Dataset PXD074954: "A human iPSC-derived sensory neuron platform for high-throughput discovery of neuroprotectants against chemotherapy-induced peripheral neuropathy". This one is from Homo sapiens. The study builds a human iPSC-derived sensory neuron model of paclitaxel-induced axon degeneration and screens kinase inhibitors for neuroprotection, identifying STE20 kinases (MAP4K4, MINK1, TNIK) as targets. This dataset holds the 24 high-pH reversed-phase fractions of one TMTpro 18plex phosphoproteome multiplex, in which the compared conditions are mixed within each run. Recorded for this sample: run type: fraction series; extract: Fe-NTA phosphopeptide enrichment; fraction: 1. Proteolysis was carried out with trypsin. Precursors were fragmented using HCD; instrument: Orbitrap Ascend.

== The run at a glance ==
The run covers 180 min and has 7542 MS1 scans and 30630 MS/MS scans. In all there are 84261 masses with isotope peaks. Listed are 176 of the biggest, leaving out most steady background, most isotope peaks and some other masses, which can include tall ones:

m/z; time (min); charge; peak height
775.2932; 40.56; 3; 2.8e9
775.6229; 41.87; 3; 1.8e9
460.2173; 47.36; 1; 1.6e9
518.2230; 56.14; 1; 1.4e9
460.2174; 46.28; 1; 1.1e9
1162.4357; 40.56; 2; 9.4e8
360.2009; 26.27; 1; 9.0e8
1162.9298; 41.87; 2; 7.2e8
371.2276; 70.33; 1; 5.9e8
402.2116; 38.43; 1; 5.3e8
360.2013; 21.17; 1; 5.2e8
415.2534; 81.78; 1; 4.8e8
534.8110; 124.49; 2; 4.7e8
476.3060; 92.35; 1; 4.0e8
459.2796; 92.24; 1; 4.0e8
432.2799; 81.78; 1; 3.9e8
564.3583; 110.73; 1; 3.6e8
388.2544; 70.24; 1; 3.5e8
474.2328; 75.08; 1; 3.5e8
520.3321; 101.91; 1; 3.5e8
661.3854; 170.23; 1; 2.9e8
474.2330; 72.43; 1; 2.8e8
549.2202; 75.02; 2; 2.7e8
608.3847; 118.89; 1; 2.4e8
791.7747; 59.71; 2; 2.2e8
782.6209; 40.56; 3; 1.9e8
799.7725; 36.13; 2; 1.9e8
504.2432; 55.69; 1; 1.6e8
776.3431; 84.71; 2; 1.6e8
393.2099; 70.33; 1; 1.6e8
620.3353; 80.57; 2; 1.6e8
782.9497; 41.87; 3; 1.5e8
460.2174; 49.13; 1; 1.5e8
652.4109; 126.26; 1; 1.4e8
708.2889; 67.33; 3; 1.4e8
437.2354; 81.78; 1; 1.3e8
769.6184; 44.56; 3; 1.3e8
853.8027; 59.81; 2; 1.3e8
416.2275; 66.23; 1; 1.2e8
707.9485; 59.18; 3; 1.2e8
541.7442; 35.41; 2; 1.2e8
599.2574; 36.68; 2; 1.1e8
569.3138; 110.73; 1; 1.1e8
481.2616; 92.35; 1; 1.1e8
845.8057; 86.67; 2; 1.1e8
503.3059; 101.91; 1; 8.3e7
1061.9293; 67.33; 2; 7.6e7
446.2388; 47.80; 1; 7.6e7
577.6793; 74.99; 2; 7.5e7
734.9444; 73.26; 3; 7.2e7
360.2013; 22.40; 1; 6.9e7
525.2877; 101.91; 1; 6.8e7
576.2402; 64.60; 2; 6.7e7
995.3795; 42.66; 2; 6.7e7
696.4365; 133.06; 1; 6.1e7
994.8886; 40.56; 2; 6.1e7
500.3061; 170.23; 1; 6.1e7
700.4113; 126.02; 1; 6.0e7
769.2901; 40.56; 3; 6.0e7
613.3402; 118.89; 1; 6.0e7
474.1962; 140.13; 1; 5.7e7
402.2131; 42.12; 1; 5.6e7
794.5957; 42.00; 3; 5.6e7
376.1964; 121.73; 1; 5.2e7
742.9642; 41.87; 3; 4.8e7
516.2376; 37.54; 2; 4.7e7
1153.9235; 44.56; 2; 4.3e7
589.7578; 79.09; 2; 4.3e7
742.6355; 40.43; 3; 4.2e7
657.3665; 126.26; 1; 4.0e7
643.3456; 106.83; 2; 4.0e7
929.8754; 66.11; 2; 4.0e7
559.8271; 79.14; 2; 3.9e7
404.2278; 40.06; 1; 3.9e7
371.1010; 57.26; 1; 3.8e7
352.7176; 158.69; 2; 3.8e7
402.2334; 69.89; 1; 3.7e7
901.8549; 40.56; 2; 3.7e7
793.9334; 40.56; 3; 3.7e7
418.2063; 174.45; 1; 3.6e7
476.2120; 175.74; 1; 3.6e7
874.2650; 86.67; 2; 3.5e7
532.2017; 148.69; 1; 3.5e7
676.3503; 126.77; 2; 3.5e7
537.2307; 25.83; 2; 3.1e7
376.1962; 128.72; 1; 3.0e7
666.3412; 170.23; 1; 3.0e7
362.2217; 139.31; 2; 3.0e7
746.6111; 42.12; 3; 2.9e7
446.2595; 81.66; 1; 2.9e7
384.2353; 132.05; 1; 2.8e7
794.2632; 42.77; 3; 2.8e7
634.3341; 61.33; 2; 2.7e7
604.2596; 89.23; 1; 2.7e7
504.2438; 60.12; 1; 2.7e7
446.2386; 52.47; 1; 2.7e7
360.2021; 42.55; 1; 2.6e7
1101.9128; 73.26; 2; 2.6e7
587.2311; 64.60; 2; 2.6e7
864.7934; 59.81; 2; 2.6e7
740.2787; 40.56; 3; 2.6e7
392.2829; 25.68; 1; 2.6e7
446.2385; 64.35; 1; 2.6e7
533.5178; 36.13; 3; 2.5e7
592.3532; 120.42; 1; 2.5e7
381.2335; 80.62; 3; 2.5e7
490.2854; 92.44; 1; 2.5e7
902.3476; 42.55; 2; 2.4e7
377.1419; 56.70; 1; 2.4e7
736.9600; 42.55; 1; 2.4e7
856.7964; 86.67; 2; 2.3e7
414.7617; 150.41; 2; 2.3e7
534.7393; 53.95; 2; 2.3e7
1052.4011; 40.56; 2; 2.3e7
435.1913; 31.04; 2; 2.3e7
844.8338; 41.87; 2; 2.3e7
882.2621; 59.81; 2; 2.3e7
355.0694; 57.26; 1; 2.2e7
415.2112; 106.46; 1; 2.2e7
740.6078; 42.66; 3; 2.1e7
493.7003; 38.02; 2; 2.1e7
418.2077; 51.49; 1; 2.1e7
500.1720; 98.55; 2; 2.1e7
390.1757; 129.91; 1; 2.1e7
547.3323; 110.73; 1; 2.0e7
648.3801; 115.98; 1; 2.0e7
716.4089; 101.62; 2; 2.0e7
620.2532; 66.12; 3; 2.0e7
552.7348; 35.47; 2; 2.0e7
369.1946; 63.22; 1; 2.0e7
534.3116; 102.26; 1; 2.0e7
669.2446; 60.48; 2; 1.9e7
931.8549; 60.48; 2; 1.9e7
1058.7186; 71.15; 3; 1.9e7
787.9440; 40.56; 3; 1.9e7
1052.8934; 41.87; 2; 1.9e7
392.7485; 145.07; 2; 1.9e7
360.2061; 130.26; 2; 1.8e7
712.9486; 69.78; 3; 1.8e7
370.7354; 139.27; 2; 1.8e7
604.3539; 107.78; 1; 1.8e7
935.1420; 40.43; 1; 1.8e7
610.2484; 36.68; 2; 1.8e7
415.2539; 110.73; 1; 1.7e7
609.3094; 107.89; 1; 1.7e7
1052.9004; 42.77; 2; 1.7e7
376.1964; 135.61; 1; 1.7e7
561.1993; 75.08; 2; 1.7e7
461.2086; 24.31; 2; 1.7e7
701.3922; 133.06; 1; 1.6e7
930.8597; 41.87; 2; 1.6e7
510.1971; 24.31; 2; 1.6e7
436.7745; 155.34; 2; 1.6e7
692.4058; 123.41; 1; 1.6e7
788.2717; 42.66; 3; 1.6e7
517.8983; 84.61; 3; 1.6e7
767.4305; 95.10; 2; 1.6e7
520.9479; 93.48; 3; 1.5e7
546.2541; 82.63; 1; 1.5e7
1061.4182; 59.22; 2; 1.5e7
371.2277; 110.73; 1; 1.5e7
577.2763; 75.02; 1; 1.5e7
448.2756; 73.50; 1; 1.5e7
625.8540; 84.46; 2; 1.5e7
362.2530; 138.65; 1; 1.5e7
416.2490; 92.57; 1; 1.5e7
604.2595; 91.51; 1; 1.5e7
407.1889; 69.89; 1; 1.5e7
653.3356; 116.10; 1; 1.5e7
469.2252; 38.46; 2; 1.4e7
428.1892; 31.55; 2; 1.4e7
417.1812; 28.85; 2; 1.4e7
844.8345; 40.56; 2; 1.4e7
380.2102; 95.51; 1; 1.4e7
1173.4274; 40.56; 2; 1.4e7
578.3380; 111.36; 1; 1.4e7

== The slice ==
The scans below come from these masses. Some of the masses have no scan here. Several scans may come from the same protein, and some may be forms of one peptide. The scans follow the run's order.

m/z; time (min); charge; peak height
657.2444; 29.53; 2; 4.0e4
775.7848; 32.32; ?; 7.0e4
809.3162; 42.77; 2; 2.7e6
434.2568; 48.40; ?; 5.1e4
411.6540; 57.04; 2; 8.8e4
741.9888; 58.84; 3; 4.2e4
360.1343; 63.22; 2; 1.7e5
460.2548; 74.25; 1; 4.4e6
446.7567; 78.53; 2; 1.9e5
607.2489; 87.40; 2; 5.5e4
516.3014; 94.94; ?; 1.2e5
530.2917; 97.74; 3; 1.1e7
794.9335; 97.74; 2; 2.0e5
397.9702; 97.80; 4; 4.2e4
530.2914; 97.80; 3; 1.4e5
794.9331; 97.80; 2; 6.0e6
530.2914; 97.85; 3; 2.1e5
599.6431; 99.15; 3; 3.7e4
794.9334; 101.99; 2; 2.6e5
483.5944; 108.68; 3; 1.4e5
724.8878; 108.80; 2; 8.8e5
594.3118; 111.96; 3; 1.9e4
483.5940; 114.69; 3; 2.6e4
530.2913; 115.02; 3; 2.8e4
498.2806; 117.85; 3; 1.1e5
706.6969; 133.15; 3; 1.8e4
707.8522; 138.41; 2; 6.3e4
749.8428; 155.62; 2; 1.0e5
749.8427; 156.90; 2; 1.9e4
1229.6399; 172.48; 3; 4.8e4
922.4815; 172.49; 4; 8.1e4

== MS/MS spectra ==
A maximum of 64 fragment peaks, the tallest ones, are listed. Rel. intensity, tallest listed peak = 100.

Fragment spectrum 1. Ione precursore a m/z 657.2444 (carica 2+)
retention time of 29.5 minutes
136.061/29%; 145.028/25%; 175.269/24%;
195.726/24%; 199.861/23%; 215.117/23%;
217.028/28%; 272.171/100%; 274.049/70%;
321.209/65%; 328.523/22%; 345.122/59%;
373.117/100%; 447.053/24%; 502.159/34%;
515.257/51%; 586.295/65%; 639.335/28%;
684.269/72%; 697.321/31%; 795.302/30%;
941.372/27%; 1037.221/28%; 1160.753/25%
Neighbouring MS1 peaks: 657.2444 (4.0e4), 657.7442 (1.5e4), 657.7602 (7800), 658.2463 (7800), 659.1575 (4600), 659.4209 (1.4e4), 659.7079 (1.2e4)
Marked peaks: no ion series assigned
Proposed sequence: not identified

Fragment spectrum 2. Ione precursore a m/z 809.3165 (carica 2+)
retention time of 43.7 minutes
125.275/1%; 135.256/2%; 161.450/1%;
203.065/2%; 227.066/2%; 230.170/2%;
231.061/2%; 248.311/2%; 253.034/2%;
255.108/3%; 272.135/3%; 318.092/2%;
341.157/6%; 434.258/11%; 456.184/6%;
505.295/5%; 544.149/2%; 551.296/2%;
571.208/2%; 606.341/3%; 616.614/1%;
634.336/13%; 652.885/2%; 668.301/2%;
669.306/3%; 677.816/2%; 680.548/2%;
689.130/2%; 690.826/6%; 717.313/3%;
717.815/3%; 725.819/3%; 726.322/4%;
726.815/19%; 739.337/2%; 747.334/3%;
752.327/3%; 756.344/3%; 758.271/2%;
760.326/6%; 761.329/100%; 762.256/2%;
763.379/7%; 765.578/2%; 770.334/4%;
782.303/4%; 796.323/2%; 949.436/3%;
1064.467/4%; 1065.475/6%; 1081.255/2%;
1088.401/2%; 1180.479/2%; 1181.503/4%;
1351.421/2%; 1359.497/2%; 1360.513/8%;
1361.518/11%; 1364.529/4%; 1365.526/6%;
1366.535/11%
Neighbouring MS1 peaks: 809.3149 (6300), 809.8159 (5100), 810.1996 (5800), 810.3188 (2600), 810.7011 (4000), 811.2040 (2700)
Marked peaks: no ion series assigned
Proposed sequence: none found

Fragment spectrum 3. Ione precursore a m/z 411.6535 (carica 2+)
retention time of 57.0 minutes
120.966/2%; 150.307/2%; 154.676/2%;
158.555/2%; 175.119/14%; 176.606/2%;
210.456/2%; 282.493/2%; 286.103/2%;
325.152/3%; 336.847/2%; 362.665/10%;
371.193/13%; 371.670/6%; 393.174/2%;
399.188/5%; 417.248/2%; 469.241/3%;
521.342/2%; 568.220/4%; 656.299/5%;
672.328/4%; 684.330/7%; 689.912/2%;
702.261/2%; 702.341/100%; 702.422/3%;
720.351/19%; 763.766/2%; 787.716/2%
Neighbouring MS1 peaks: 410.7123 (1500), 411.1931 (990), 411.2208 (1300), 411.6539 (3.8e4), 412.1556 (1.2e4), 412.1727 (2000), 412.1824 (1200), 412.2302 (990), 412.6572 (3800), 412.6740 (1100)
Marked peaks: no ion series assigned
Proposed sequence: no reliable match

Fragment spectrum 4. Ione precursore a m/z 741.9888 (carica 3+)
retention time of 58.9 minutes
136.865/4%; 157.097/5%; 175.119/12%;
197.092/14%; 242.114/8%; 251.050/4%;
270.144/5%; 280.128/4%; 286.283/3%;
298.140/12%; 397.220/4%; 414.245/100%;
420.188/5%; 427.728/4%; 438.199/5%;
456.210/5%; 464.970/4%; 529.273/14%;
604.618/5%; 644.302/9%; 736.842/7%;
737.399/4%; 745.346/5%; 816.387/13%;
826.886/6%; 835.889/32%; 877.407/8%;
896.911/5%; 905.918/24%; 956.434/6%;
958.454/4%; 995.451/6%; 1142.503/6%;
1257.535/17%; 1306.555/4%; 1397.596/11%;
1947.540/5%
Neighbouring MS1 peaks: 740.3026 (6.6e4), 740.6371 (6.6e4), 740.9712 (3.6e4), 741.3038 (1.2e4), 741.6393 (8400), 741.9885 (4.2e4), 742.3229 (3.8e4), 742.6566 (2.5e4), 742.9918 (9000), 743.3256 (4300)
Marked peaks:
175.119	y1
414.245	y4
529.273	y5
644.302	y6
745.346	y7
816.387	y8
958.454	y10
736.842	y15²⁺
835.889	y17²⁺
397.220	y4-NH3
826.886	y17-H2O²⁺
877.407	y18-H3PO4²⁺
905.918	y19-H3PO4²⁺
956.434	y20-H3PO4²⁺
197.092	b2-H2O
298.140	b3-H2O
456.210	b5-H3PO4
270.144	int(PTA)
Proposed sequence: [Acetyl]-ATTGT[Phospho]PTADRGDAAATDDPAAR
Confidence: 95%
Other contenders: none
Protein: Dipeptidyl peptidase 9 (DPP9, Q86TI2)

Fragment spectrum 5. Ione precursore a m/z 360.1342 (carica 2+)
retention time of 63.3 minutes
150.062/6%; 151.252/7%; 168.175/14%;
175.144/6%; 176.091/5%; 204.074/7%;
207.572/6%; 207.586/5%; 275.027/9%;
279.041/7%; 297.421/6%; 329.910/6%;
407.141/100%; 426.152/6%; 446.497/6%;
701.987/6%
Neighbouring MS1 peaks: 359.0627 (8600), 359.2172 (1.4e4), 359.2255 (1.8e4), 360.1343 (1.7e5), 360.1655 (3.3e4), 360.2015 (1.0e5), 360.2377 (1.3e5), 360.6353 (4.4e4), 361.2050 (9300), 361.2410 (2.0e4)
Marked peaks: no ion series assigned
Proposed sequence: not identified

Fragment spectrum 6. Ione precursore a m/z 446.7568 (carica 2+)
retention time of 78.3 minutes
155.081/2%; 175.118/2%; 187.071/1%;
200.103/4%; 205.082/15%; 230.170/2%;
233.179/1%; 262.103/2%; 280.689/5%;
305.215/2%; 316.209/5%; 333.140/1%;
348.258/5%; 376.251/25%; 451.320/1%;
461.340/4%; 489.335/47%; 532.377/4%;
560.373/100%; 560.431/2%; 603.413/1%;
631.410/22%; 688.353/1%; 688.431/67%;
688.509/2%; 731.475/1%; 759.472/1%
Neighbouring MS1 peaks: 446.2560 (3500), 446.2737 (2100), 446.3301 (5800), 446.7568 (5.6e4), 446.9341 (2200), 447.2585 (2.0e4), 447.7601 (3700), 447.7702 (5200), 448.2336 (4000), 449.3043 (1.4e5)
Marked peaks:
205.082	y2
262.103	y3
333.140	y4
376.251	b1
489.335	b2
560.373	b3
631.410	b4
688.431	b5
759.472	b6
187.071	y2-H2O
348.258	a1
461.340	a2
532.377	a3
603.413	a4
731.475	a6
200.103	int(AAG)
305.215	intact tag
Proposed sequence: [TMTpro]-ALAAGAD
Confidence: 99%
Other contenders: none
Protein: TBC1 domain family member 10B (TBC1D10B, Q4KMP7) (or a close relative)

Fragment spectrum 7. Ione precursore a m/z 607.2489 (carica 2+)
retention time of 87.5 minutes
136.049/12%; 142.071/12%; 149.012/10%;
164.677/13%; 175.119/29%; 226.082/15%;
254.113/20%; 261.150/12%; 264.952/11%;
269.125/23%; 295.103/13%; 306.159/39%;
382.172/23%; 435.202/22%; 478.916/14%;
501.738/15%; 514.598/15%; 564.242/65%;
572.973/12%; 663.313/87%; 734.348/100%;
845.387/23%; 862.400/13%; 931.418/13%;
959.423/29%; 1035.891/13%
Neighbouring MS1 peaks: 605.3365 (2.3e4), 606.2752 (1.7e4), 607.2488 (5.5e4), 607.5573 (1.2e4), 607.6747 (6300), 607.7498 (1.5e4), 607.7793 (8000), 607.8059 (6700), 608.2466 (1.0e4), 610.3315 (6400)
Marked peaks:
175.119	y1
306.159	y2
435.202	y3
564.242	y4
663.313	y5
734.348	y6
862.400	y7
845.387	y7-NH3
501.738	y9-H3PO4²⁺
254.113	b3-H3PO4
382.172	b4-H3PO4
Proposed sequence: [Acetyl]-AAS[Phospho]QAVEEMR
Confidence: 99%
Other contenders: none
Protein: DNA-directed RNA polymerases I and III subunit RPAC1 (POLR1C, O15160)

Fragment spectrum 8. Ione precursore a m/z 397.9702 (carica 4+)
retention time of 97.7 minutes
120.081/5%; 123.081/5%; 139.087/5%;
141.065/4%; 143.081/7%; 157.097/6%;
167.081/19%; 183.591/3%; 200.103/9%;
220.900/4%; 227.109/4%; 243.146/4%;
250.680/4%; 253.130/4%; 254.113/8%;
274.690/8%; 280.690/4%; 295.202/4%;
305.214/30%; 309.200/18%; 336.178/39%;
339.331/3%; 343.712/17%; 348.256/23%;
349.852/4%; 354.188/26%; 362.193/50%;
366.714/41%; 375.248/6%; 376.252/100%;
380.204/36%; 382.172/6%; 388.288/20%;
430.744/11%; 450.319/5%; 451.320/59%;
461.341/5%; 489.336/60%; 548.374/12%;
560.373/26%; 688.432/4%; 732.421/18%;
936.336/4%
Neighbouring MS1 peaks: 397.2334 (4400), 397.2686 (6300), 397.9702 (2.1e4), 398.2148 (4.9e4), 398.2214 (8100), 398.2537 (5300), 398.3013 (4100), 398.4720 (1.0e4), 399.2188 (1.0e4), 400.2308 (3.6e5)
Against scan 6, this peptide measures about 696.35 Da heavier. Recurring here: that scan's b1, b2, b3 and b5.
Marked peaks:
451.320	y1
548.374	y2
274.690	y2²⁺
376.252	b1
489.336	b2
560.373	b3
688.432	b5
309.200	y3-H3PO4²⁺
732.421	y4-H3PO4
366.714	y4-H3PO4²⁺
430.744	y6-H3PO4²⁺
348.256	a1
461.341	a2
143.081	int(AA)
200.103	int(AAG)
305.214	intact tag
Proposed sequence: [TMTpro]-ALAAGADS[Phospho]PK[TMTpro]
Confidence: 99%
Other contenders: none
Protein: TBC1 domain family member 10B (TBC1D10B, Q4KMP7)

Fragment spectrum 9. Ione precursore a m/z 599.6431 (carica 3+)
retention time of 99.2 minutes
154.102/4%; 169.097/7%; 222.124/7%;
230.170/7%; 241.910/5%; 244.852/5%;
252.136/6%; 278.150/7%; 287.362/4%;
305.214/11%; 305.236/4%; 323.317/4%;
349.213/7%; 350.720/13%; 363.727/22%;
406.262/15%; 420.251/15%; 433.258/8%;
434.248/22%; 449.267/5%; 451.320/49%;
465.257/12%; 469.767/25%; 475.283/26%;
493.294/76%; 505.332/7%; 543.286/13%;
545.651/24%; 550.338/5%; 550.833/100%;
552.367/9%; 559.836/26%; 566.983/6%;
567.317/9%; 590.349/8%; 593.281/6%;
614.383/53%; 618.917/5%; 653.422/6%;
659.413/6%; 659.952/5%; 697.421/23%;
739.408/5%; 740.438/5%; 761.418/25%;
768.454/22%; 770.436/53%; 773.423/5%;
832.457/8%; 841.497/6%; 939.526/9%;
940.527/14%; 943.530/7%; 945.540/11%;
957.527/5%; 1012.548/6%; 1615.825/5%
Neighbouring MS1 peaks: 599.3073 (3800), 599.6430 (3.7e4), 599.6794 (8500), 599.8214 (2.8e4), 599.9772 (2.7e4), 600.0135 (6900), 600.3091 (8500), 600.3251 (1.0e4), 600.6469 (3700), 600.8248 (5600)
Marked peaks:
451.320	y1
614.383	y2
761.418	y3
832.457	y4
465.257	y5²⁺
406.262	b1
493.294	b2
590.349	b3
697.421	y3-CH4SO
768.454	y4-CH4SO
433.258	y5-CH4SO²⁺
1012.548	y6-H3PO4
475.283	b2-H2O
770.436	b5-H3PO4
566.983	p-H3PO4³⁺
305.214	intact tag
567.317	p-H3PO4³⁺ isotope
Proposed sequence: [TMTpro]-TSPPT[Phospho]PAM[Oxidation]YK[TMTpro]
Confidence: 99%
Other contenders: none
Protein: Palmitoyltransferase ZDHHC8 (ZDHHC8, Q9ULC8)

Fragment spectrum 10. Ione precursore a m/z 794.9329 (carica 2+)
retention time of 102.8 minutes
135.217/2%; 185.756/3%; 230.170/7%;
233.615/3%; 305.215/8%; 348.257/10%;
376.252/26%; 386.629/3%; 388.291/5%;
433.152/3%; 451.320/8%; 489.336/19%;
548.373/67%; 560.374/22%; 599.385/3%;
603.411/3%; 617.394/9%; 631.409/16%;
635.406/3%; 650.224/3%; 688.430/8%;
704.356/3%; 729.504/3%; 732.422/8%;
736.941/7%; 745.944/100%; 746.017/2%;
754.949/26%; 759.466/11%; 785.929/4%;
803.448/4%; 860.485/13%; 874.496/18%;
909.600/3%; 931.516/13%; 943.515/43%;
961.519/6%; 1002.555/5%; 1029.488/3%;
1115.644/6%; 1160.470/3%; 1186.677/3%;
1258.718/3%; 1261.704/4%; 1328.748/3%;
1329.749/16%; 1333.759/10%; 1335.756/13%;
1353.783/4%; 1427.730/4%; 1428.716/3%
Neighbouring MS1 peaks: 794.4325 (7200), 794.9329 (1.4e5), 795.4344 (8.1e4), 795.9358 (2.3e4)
The same neutral mass as scan 8, at another charge, but 5 min later. Shared peaks include scan 8's b1, b2, b3, b5, y1 and y2.
Marked peaks:
451.320	y1
548.373	y2
1029.488	y7
376.252	b1
489.336	b2
560.374	b3
631.409	b4
688.430	b5
759.466	b6
874.496	b7
617.394	y3-H3PO4
732.422	y4-H3PO4
860.485	y6-H3PO4
931.516	y7-H3PO4
1002.555	y8-H3PO4
1115.644	y9-H3PO4
943.515	b8-H3PO4
348.257	a1
603.411	a4
745.944	p-H3PO4²⁺
785.929	p-H2O²⁺
305.215	intact tag
Proposed sequence: [TMTpro]-ALAAGADS[Phospho]PK[TMTpro]
Confidence: 99%
Other contenders: none
Protein: TBC1 domain family member 10B (TBC1D10B, Q4KMP7)

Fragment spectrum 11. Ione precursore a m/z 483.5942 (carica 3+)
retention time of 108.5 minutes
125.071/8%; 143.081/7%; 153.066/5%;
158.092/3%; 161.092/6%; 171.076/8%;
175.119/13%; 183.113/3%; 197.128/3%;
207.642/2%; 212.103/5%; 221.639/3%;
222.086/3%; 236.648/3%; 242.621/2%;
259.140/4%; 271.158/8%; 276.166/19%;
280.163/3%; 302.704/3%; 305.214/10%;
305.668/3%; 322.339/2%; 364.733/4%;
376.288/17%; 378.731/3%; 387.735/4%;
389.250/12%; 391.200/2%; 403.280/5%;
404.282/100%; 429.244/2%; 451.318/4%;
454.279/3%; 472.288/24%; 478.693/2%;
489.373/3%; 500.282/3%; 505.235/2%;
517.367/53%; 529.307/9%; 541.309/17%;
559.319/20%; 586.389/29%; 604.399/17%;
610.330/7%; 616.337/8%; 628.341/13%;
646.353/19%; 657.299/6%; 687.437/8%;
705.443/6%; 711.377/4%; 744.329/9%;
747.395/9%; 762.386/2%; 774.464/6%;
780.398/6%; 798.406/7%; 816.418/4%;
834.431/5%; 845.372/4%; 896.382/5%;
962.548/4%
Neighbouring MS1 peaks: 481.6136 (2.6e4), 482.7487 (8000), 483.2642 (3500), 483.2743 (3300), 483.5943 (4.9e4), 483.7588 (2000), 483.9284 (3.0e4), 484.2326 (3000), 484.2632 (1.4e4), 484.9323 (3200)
Marked peaks:
175.119	y1
276.166	y2
389.250	y3
657.299	y5
744.329	y6
845.372	y7
404.282	b1
517.367	b2
604.399	b3
705.443	b4
158.092	y1-NH3
259.140	y2-NH3
472.288	y4-H3PO4
236.648	y4-H3PO4²⁺
559.319	y5-H3PO4
280.163	y5-H3PO4²⁺
646.353	y6-H3PO4
747.395	y7-H3PO4
834.431	y8-H3PO4
586.389	b3-H2O
687.437	b4-H2O
774.464	b5-H2O
962.548	b7-H3PO4
376.288	a1
489.373	a2
305.214	intact tag
Proposed sequence: [TMTpro]-VLSTSST[Phospho]LTR
Confidence: 98%
Other contenders: none
Protein: Integrin beta-4 (ITGB4, P16144)

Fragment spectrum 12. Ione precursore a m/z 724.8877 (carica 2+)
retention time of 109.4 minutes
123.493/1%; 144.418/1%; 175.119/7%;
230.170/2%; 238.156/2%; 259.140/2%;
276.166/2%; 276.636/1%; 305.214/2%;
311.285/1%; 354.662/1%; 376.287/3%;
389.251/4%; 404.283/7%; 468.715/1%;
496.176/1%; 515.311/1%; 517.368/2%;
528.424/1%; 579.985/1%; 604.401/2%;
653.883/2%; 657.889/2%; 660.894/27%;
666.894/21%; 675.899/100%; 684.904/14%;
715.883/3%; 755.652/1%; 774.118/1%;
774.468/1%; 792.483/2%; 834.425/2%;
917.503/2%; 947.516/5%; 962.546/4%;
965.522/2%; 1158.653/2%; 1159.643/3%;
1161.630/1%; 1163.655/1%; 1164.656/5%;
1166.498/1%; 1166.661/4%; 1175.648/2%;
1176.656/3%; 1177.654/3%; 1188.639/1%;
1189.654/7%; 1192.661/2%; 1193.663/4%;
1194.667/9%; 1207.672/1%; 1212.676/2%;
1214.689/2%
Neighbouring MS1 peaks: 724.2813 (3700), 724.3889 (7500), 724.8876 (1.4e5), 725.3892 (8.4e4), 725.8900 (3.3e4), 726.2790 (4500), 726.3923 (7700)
Marked peaks:
175.119	y1
276.166	y2
389.251	y3
404.283	b1
517.368	b2
604.401	b3
792.483	b5
259.140	y2-NH3
834.425	y8-H3PO4
947.516	y9-H3PO4
774.468	b5-H2O
962.546	b7-H3PO4
376.287	a1
675.899	p-H3PO4²⁺
715.883	p-H2O²⁺
305.214	intact tag
Proposed sequence: [TMTpro]-VLSTSS[Phospho]TLTR
Confidence: 40%
Other contenders: [TMTpro]-VLSTSST[Phospho]LTR 35%; [TMTpro]-VLSTS[Phospho]STLTR 15%; [TMTpro]-VLST[Phospho]SSTLTR 10%
Protein: Integrin beta-4 (ITGB4, P16144)

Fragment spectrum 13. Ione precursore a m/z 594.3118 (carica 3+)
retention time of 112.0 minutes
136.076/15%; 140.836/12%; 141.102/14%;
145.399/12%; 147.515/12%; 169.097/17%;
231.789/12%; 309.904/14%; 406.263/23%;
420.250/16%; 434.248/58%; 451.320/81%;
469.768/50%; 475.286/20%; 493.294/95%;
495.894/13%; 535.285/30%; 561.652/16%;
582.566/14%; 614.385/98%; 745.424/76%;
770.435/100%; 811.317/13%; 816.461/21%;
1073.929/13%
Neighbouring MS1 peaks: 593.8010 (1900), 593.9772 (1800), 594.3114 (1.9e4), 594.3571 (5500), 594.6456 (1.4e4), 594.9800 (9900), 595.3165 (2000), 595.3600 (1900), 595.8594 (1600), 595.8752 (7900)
Against scan 9, the neutral mass is about 15.99 Da lighter. Recurring here: scan 9's b1, b2, y1 and y2. Shifted by that mass: scan 9's y3 to 745.424, y4 to 816.461.
Marked peaks:
451.320	y1
614.385	y2
745.424	y3
816.461	y4
406.263	b1
493.294	b2
475.286	b2-H2O
770.435	b5-H3PO4
561.652	p-H3PO4³⁺
141.102	int(PA-CO)
169.097	int(PA)
136.076	Imm-Y
Proposed sequence: [TMTpro]-TSPPT[Phospho]PAMYK[TMTpro]
Confidence: 98%
Other contenders: none
Protein: Palmitoyltransferase ZDHHC8 (ZDHHC8, Q9ULC8)

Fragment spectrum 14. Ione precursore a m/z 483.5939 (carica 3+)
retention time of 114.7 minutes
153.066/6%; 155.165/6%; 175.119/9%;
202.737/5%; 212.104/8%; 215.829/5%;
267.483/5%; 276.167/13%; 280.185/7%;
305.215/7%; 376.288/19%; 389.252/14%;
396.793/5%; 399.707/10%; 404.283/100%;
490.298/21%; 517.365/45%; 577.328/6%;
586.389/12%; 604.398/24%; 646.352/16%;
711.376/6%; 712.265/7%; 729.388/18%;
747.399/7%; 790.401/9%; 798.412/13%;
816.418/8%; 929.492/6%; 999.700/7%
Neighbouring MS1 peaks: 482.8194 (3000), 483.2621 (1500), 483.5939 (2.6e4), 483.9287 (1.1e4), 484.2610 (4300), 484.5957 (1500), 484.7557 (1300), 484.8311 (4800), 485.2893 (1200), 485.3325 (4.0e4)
Same precursor as scan 11, but 6 min later. A modification may sit on another residue here, which would move the fragments between the two sites. Recurring here: that scan's b1, b2, b3, y1, y2 and y3.
Marked peaks:
175.119	y1
276.167	y2
389.252	y3
490.298	y4
577.328	y5
404.283	b1
517.365	b2
604.398	b3
646.352	y6-H3PO4
747.399	y7-H3PO4
586.389	b3-H2O
376.288	a1
305.215	intact tag
Proposed sequence: [TMTpro]-VLSTS[Phospho]STLTR
Confidence: 80%
Other contenders: [TMTpro]-VLSTSS[Phospho]TLTR 10%; [TMTpro]-VLST[Phospho]SSTLTR 5%
Protein: Integrin beta-4 (ITGB4, P16144)

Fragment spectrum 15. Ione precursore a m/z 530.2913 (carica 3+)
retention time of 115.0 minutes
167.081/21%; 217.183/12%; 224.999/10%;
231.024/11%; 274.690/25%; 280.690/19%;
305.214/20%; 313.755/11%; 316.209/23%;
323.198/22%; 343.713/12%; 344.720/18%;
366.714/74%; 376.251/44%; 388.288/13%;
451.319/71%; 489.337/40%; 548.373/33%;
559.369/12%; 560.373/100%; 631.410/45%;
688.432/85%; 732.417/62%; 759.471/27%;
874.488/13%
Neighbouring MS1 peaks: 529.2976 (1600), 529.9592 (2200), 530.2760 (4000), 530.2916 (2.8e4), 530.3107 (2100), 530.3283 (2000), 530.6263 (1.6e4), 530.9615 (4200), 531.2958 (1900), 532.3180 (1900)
The same neutral mass as scan 8, in a different charge state, but 17 min later. The peaks in common include scan 8's b1, b2, b3, b5, y1, y2 and y2²⁺.
Marked peaks:
451.319	y1
548.373	y2
274.690	y2²⁺
376.251	b1
489.337	b2
560.373	b3
631.410	b4
688.432	b5
759.471	b6
874.488	b7
732.417	y4-H3PO4
366.714	y4-H3PO4²⁺
305.214	intact tag
Proposed sequence: [TMTpro]-ALAAGADS[Phospho]PK[TMTpro]
Confidence: 99%
Other contenders: none
Protein: TBC1 domain family member 10B (TBC1D10B, Q4KMP7)

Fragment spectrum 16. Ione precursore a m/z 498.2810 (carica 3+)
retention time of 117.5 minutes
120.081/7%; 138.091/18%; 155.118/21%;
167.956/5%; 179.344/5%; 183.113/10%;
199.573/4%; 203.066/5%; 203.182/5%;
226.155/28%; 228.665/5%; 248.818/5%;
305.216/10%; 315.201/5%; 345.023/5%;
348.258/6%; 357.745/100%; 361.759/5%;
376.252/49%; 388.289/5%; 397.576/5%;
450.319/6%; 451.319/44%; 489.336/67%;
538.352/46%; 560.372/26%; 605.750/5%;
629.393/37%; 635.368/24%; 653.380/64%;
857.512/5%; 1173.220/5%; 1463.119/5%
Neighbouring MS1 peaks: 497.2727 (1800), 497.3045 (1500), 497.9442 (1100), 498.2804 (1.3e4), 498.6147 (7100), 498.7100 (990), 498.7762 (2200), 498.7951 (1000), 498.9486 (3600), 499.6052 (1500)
Marked peaks:
451.319	y1
538.352	y2
653.380	y3
376.252	b1
489.336	b2
560.372	b3
635.368	y3-H2O
629.393	b4-H3PO4
857.512	b6-H3PO4
348.258	a1
203.066	int(DS)
305.216	intact tag
Proposed sequence: [TMTpro]-ALAS[Phospho]IDSK[TMTpro]
Confidence: 99%
Other contenders: none
Protein: Vinculin (VCL, P18206)

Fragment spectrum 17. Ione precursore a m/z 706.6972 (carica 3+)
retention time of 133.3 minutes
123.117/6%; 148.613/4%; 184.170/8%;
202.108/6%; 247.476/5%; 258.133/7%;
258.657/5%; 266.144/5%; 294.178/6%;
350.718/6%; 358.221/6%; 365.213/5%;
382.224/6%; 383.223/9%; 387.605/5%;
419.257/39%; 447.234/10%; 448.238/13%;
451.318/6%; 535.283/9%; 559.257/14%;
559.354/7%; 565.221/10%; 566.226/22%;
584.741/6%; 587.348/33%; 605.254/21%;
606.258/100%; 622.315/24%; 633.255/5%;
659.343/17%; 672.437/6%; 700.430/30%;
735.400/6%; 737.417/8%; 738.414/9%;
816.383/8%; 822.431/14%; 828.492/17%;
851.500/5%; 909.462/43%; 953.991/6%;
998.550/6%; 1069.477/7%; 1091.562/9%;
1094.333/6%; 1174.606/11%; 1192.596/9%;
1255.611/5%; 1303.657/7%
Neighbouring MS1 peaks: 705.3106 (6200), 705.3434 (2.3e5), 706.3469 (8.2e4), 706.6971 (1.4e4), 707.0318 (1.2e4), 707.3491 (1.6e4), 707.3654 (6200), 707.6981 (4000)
Marked peaks:
535.283	y5
622.315	y6
735.400	y7
822.431	y8
909.462	y9
419.257	b1
587.348	b3
700.430	b4
828.492	b5
1091.562	y11-H3PO4
998.550	b7-H3PO4
1192.596	b8-NH3
559.354	a3
672.437	a4
Proposed sequence: [TMTpro]-NPALQTS[Phospho]LSSLSSSVSR
Confidence: 85%
Other contenders: [TMTpro]-NPALQT[Phospho]SLSSLSSSVSR 10%
Protein: Palmitoyltransferase ZDHHC8 (ZDHHC8, Q9ULC8)

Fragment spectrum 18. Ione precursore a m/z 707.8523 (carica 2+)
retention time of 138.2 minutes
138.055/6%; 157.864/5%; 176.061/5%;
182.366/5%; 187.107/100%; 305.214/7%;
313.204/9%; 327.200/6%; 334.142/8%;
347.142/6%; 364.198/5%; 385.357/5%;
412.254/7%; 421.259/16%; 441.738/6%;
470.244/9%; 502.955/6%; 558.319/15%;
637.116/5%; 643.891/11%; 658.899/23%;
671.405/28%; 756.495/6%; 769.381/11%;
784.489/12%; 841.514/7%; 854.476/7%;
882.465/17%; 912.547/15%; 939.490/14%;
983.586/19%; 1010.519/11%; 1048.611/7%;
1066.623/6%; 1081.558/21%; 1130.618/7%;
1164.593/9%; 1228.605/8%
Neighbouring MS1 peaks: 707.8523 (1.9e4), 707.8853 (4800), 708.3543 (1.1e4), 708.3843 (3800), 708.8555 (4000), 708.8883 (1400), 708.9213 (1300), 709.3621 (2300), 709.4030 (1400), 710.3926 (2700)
Marked peaks:
187.107	y2
334.142	y3
769.381	b4
882.465	b5
939.490	b6
1010.519	b7
1081.558	b8
1228.605	b9
558.319	b3-H3PO4
671.405	b4-H3PO4
784.489	b5-H3PO4
841.514	b6-H3PO4
912.547	b7-H3PO4
983.586	b8-H3PO4
1130.618	b9-H3PO4
1164.593	b9-CH4SO
305.214	intact tag
Proposed sequence: [TMTpro]-PSS[Phospho]LLGAAM[Oxidation]PA
Confidence: 50%
Other contenders: [TMTpro]-PS[Phospho]SLLGAAM[Oxidation]PA 50%
Protein: Nuclear pore complex protein Nup155 (NUP155, O75694)

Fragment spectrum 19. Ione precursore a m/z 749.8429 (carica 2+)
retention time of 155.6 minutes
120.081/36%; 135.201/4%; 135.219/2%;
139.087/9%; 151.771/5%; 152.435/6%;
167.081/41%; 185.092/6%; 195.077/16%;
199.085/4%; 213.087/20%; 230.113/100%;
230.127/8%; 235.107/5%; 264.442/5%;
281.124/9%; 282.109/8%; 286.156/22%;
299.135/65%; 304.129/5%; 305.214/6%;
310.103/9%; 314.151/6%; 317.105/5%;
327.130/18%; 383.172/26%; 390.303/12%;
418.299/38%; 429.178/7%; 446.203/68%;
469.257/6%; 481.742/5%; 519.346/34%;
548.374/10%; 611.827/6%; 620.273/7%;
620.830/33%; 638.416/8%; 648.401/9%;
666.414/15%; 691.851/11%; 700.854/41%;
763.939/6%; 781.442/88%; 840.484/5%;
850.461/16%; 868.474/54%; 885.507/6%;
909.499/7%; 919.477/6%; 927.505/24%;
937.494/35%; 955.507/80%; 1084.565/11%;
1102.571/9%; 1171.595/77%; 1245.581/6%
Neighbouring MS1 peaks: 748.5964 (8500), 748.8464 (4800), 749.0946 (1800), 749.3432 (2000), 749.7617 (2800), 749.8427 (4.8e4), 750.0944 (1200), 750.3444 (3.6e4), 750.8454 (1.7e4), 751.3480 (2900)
Marked peaks:
230.113	y2
418.299	b1
519.346	b2
666.414	b3
781.442	b4
868.474	b5
955.507	b6
1102.571	b7
213.087	y2-NH3
299.135	y3-H3PO4
446.203	y4-H3PO4
620.273	y6-H3PO4
648.401	b3-H2O
850.461	b5-H2O
937.494	b6-H2O
1084.565	b7-H2O
1171.595	b8-H3PO4
390.303	a1
638.416	a3
840.484	a5
927.505	a6
700.854	p-H3PO4²⁺
235.107	int(SF)
120.081	Imm-F
305.214	intact tag
Proposed sequence: [TMTpro]-LTFDSSFS[Phospho]PN
Confidence: 99%
Other contenders: none
Protein: Non-selective voltage-gated ion channel VDAC1 (VDAC1, P21796)

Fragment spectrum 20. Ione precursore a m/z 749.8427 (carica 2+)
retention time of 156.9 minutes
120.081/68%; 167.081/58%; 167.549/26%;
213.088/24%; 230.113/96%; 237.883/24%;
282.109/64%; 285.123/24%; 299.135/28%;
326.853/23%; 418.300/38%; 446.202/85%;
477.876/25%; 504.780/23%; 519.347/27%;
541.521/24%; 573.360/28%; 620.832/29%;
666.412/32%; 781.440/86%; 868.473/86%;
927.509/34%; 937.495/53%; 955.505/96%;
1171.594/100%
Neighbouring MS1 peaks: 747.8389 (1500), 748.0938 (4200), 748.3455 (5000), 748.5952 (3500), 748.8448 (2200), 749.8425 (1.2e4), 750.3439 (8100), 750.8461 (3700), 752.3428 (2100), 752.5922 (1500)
Same precursor as scan 19. Shared peaks include that scan's b1, b2, b3, b4, b5, b6 and y2.
Marked peaks:
230.113	y2
418.300	b1
519.347	b2
666.412	b3
781.440	b4
868.473	b5
955.505	b6
213.088	y2-NH3
299.135	y3-H3PO4
446.202	y4-H3PO4
937.495	b6-H2O
1171.594	b8-H3PO4
927.509	a6
120.081	Imm-F
Proposed sequence: [TMTpro]-LTFDSSFS[Phospho]PN
Confidence: 99%
Other contenders: none
Protein: Non-selective voltage-gated ion channel VDAC1 (VDAC1, P21796)

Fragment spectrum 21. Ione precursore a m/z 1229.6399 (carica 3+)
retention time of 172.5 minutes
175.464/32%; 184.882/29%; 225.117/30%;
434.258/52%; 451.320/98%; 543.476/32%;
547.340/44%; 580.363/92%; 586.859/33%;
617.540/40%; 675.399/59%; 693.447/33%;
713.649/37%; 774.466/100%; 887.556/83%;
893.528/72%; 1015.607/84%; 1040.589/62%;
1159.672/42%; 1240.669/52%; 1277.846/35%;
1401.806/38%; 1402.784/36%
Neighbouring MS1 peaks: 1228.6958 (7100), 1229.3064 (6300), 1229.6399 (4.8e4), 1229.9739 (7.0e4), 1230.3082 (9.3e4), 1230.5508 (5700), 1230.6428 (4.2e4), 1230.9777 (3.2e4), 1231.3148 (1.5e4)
Marked peaks:
451.320	y1
580.363	y2
693.447	y3
893.528	y5
1040.589	y6
1240.669	y8
434.258	b1
547.340	b2
675.399	b3
774.466	b4
887.556	b5
1015.607	b6
1159.672	b8
1401.806	b10
Proposed sequence: [TMTpro]-ELQVLQGSLETSAQSEANWAAEFAELEK[TMTpro]
Confidence: 99%
Other contenders: none
Protein: Huntingtin-interacting protein 1 (HIP1, O00291)

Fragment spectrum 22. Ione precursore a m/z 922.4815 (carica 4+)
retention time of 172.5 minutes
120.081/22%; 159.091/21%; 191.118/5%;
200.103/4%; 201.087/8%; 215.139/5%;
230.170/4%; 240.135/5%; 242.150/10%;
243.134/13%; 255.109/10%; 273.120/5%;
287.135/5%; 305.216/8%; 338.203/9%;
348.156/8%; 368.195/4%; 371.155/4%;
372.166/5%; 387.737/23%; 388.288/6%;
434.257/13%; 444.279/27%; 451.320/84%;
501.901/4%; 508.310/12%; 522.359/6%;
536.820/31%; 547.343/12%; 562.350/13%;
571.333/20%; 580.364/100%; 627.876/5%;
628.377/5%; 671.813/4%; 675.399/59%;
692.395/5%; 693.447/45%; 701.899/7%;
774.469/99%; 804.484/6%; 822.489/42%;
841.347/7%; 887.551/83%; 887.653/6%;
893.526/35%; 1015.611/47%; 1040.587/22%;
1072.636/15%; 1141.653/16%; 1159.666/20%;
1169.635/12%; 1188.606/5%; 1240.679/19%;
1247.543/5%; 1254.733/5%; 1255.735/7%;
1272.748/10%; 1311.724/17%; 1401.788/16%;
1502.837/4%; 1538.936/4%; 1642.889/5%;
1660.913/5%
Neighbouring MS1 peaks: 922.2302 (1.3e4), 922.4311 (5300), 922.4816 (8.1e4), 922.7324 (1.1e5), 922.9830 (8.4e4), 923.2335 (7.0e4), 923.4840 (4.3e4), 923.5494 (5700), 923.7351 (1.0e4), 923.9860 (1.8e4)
The same neutral mass as scan 21, in a different charge state and at about the same time. The peaks in common include scan 21's b8, b10, y1, y2, y3, y5, y6 and y8.
Marked peaks:
451.320	y1
580.364	y2
693.447	y3
822.489	y4
893.526	y5
1040.587	y6
1169.635	y7
1240.679	y8
1311.724	y9
434.257	b1
547.343	b2
675.399	b3
774.469	b4
887.551	b5
1015.611	b6
1072.636	b7
1159.666	b8
1272.748	b9
1401.788	b10
1502.837	b11
1660.913	b13
562.350	y2-H2O
804.484	y4-H2O
1141.653	b8-H2O
1254.733	b9-H2O
1255.735	b9-NH3
1642.889	b13-H2O
200.103	int(AQ)
201.087	int(EA)
215.139	int(LE-CO)
242.150	int(LQ)
243.134	int(LE)
255.109	int(QGS-H2O)
273.120	int(QGS)
287.135	int(SAQ)
348.156	int(AEF)
372.166	int(ANW)
120.081	Imm-F
159.091	Imm-W
305.216	intact tag
Proposed sequence: [TMTpro]-ELQVLQGSLETSAQSEANWAAEFAELEK[TMTpro]
Confidence: 99%
Other contenders: none
Protein: Huntingtin-interacting protein 1 (HIP1, O00291)

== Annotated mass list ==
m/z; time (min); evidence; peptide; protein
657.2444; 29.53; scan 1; unassigned; -
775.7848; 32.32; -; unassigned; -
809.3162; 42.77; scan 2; unassigned; -
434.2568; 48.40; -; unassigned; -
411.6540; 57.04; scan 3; unassigned; -
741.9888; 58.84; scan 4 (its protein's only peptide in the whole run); [Acetyl]-ATTGT[Phospho]PTADRGDAAATDDPAAR; DPP9 (rests on one peptide)
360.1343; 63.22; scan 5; unassigned; -
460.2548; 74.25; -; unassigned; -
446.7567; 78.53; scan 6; [TMTpro]-ALAAGAD; TBC1D10B (or a close relative)
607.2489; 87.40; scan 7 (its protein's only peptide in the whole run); [Acetyl]-AAS[Phospho]QAVEEMR; POLR1C (rests on one peptide)
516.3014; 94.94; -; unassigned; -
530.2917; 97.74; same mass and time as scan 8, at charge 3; [TMTpro]-ALAAGADS[Phospho]PK[TMTpro]; TBC1D10B
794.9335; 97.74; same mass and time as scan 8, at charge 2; [TMTpro]-ALAAGADS[Phospho]PK[TMTpro]; TBC1D10B
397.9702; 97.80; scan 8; [TMTpro]-ALAAGADS[Phospho]PK[TMTpro]; TBC1D10B
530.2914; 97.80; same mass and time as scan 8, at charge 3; [TMTpro]-ALAAGADS[Phospho]PK[TMTpro]; TBC1D10B
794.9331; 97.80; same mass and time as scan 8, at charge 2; [TMTpro]-ALAAGADS[Phospho]PK[TMTpro]; TBC1D10B
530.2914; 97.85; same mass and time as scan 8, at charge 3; [TMTpro]-ALAAGADS[Phospho]PK[TMTpro]; TBC1D10B
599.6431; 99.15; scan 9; [TMTpro]-TSPPT[Phospho]PAM[Oxidation]YK[TMTpro]; ZDHHC8
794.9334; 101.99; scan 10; [TMTpro]-ALAAGADS[Phospho]PK[TMTpro]; TBC1D10B
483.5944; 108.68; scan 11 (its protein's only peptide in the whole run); [TMTpro]-VLSTSST[Phospho]LTR; ITGB4 (rests on one peptide)
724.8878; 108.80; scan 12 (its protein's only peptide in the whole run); [TMTpro]-VLSTSS[Phospho]TLTR (site uncertain); ITGB4 (rests on one peptide)
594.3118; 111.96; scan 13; [TMTpro]-TSPPT[Phospho]PAMYK[TMTpro]; ZDHHC8
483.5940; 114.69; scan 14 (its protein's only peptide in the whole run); [TMTpro]-VLSTS[Phospho]STLTR (site uncertain); ITGB4 (rests on one peptide)
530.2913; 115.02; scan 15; [TMTpro]-ALAAGADS[Phospho]PK[TMTpro]; TBC1D10B
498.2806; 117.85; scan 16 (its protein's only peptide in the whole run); [TMTpro]-ALAS[Phospho]IDSK[TMTpro]; VCL (rests on one peptide)
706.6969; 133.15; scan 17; [TMTpro]-NPALQTS[Phospho]LSSLSSSVSR (site uncertain); ZDHHC8
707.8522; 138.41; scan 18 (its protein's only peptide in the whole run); [TMTpro]-PSS[Phospho]LLGAAM[Oxidation]PA (site uncertain); NUP155 (rests on one peptide)
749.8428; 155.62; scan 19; [TMTpro]-LTFDSSFS[Phospho]PN; VDAC1
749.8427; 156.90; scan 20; [TMTpro]-LTFDSSFS[Phospho]PN; VDAC1
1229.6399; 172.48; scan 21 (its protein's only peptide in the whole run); [TMTpro]-ELQVLQGSLETSAQSEANWAAEFAELEK[TMTpro]; HIP1 (rests on one peptide)
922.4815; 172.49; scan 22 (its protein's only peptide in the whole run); [TMTpro]-ELQVLQGSLETSAQSEANWAAEFAELEK[TMTpro]; HIP1 (rests on one peptide)

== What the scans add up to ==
- Scans 6, 8, 10 and 15: 2 peptides of TBC1 domain family member 10B (TBC1D10B, Q4KMP7). These scans cover residues 125-134 of its 808 residues. 1 of the peptides could also come from a close relative.
- Scans 9, 13 and 17: 2 peptides of Palmitoyltransferase ZDHHC8 (ZDHHC8, Q9ULC8). These scans cover residues 347-356 and 621-637 of its 765 residues.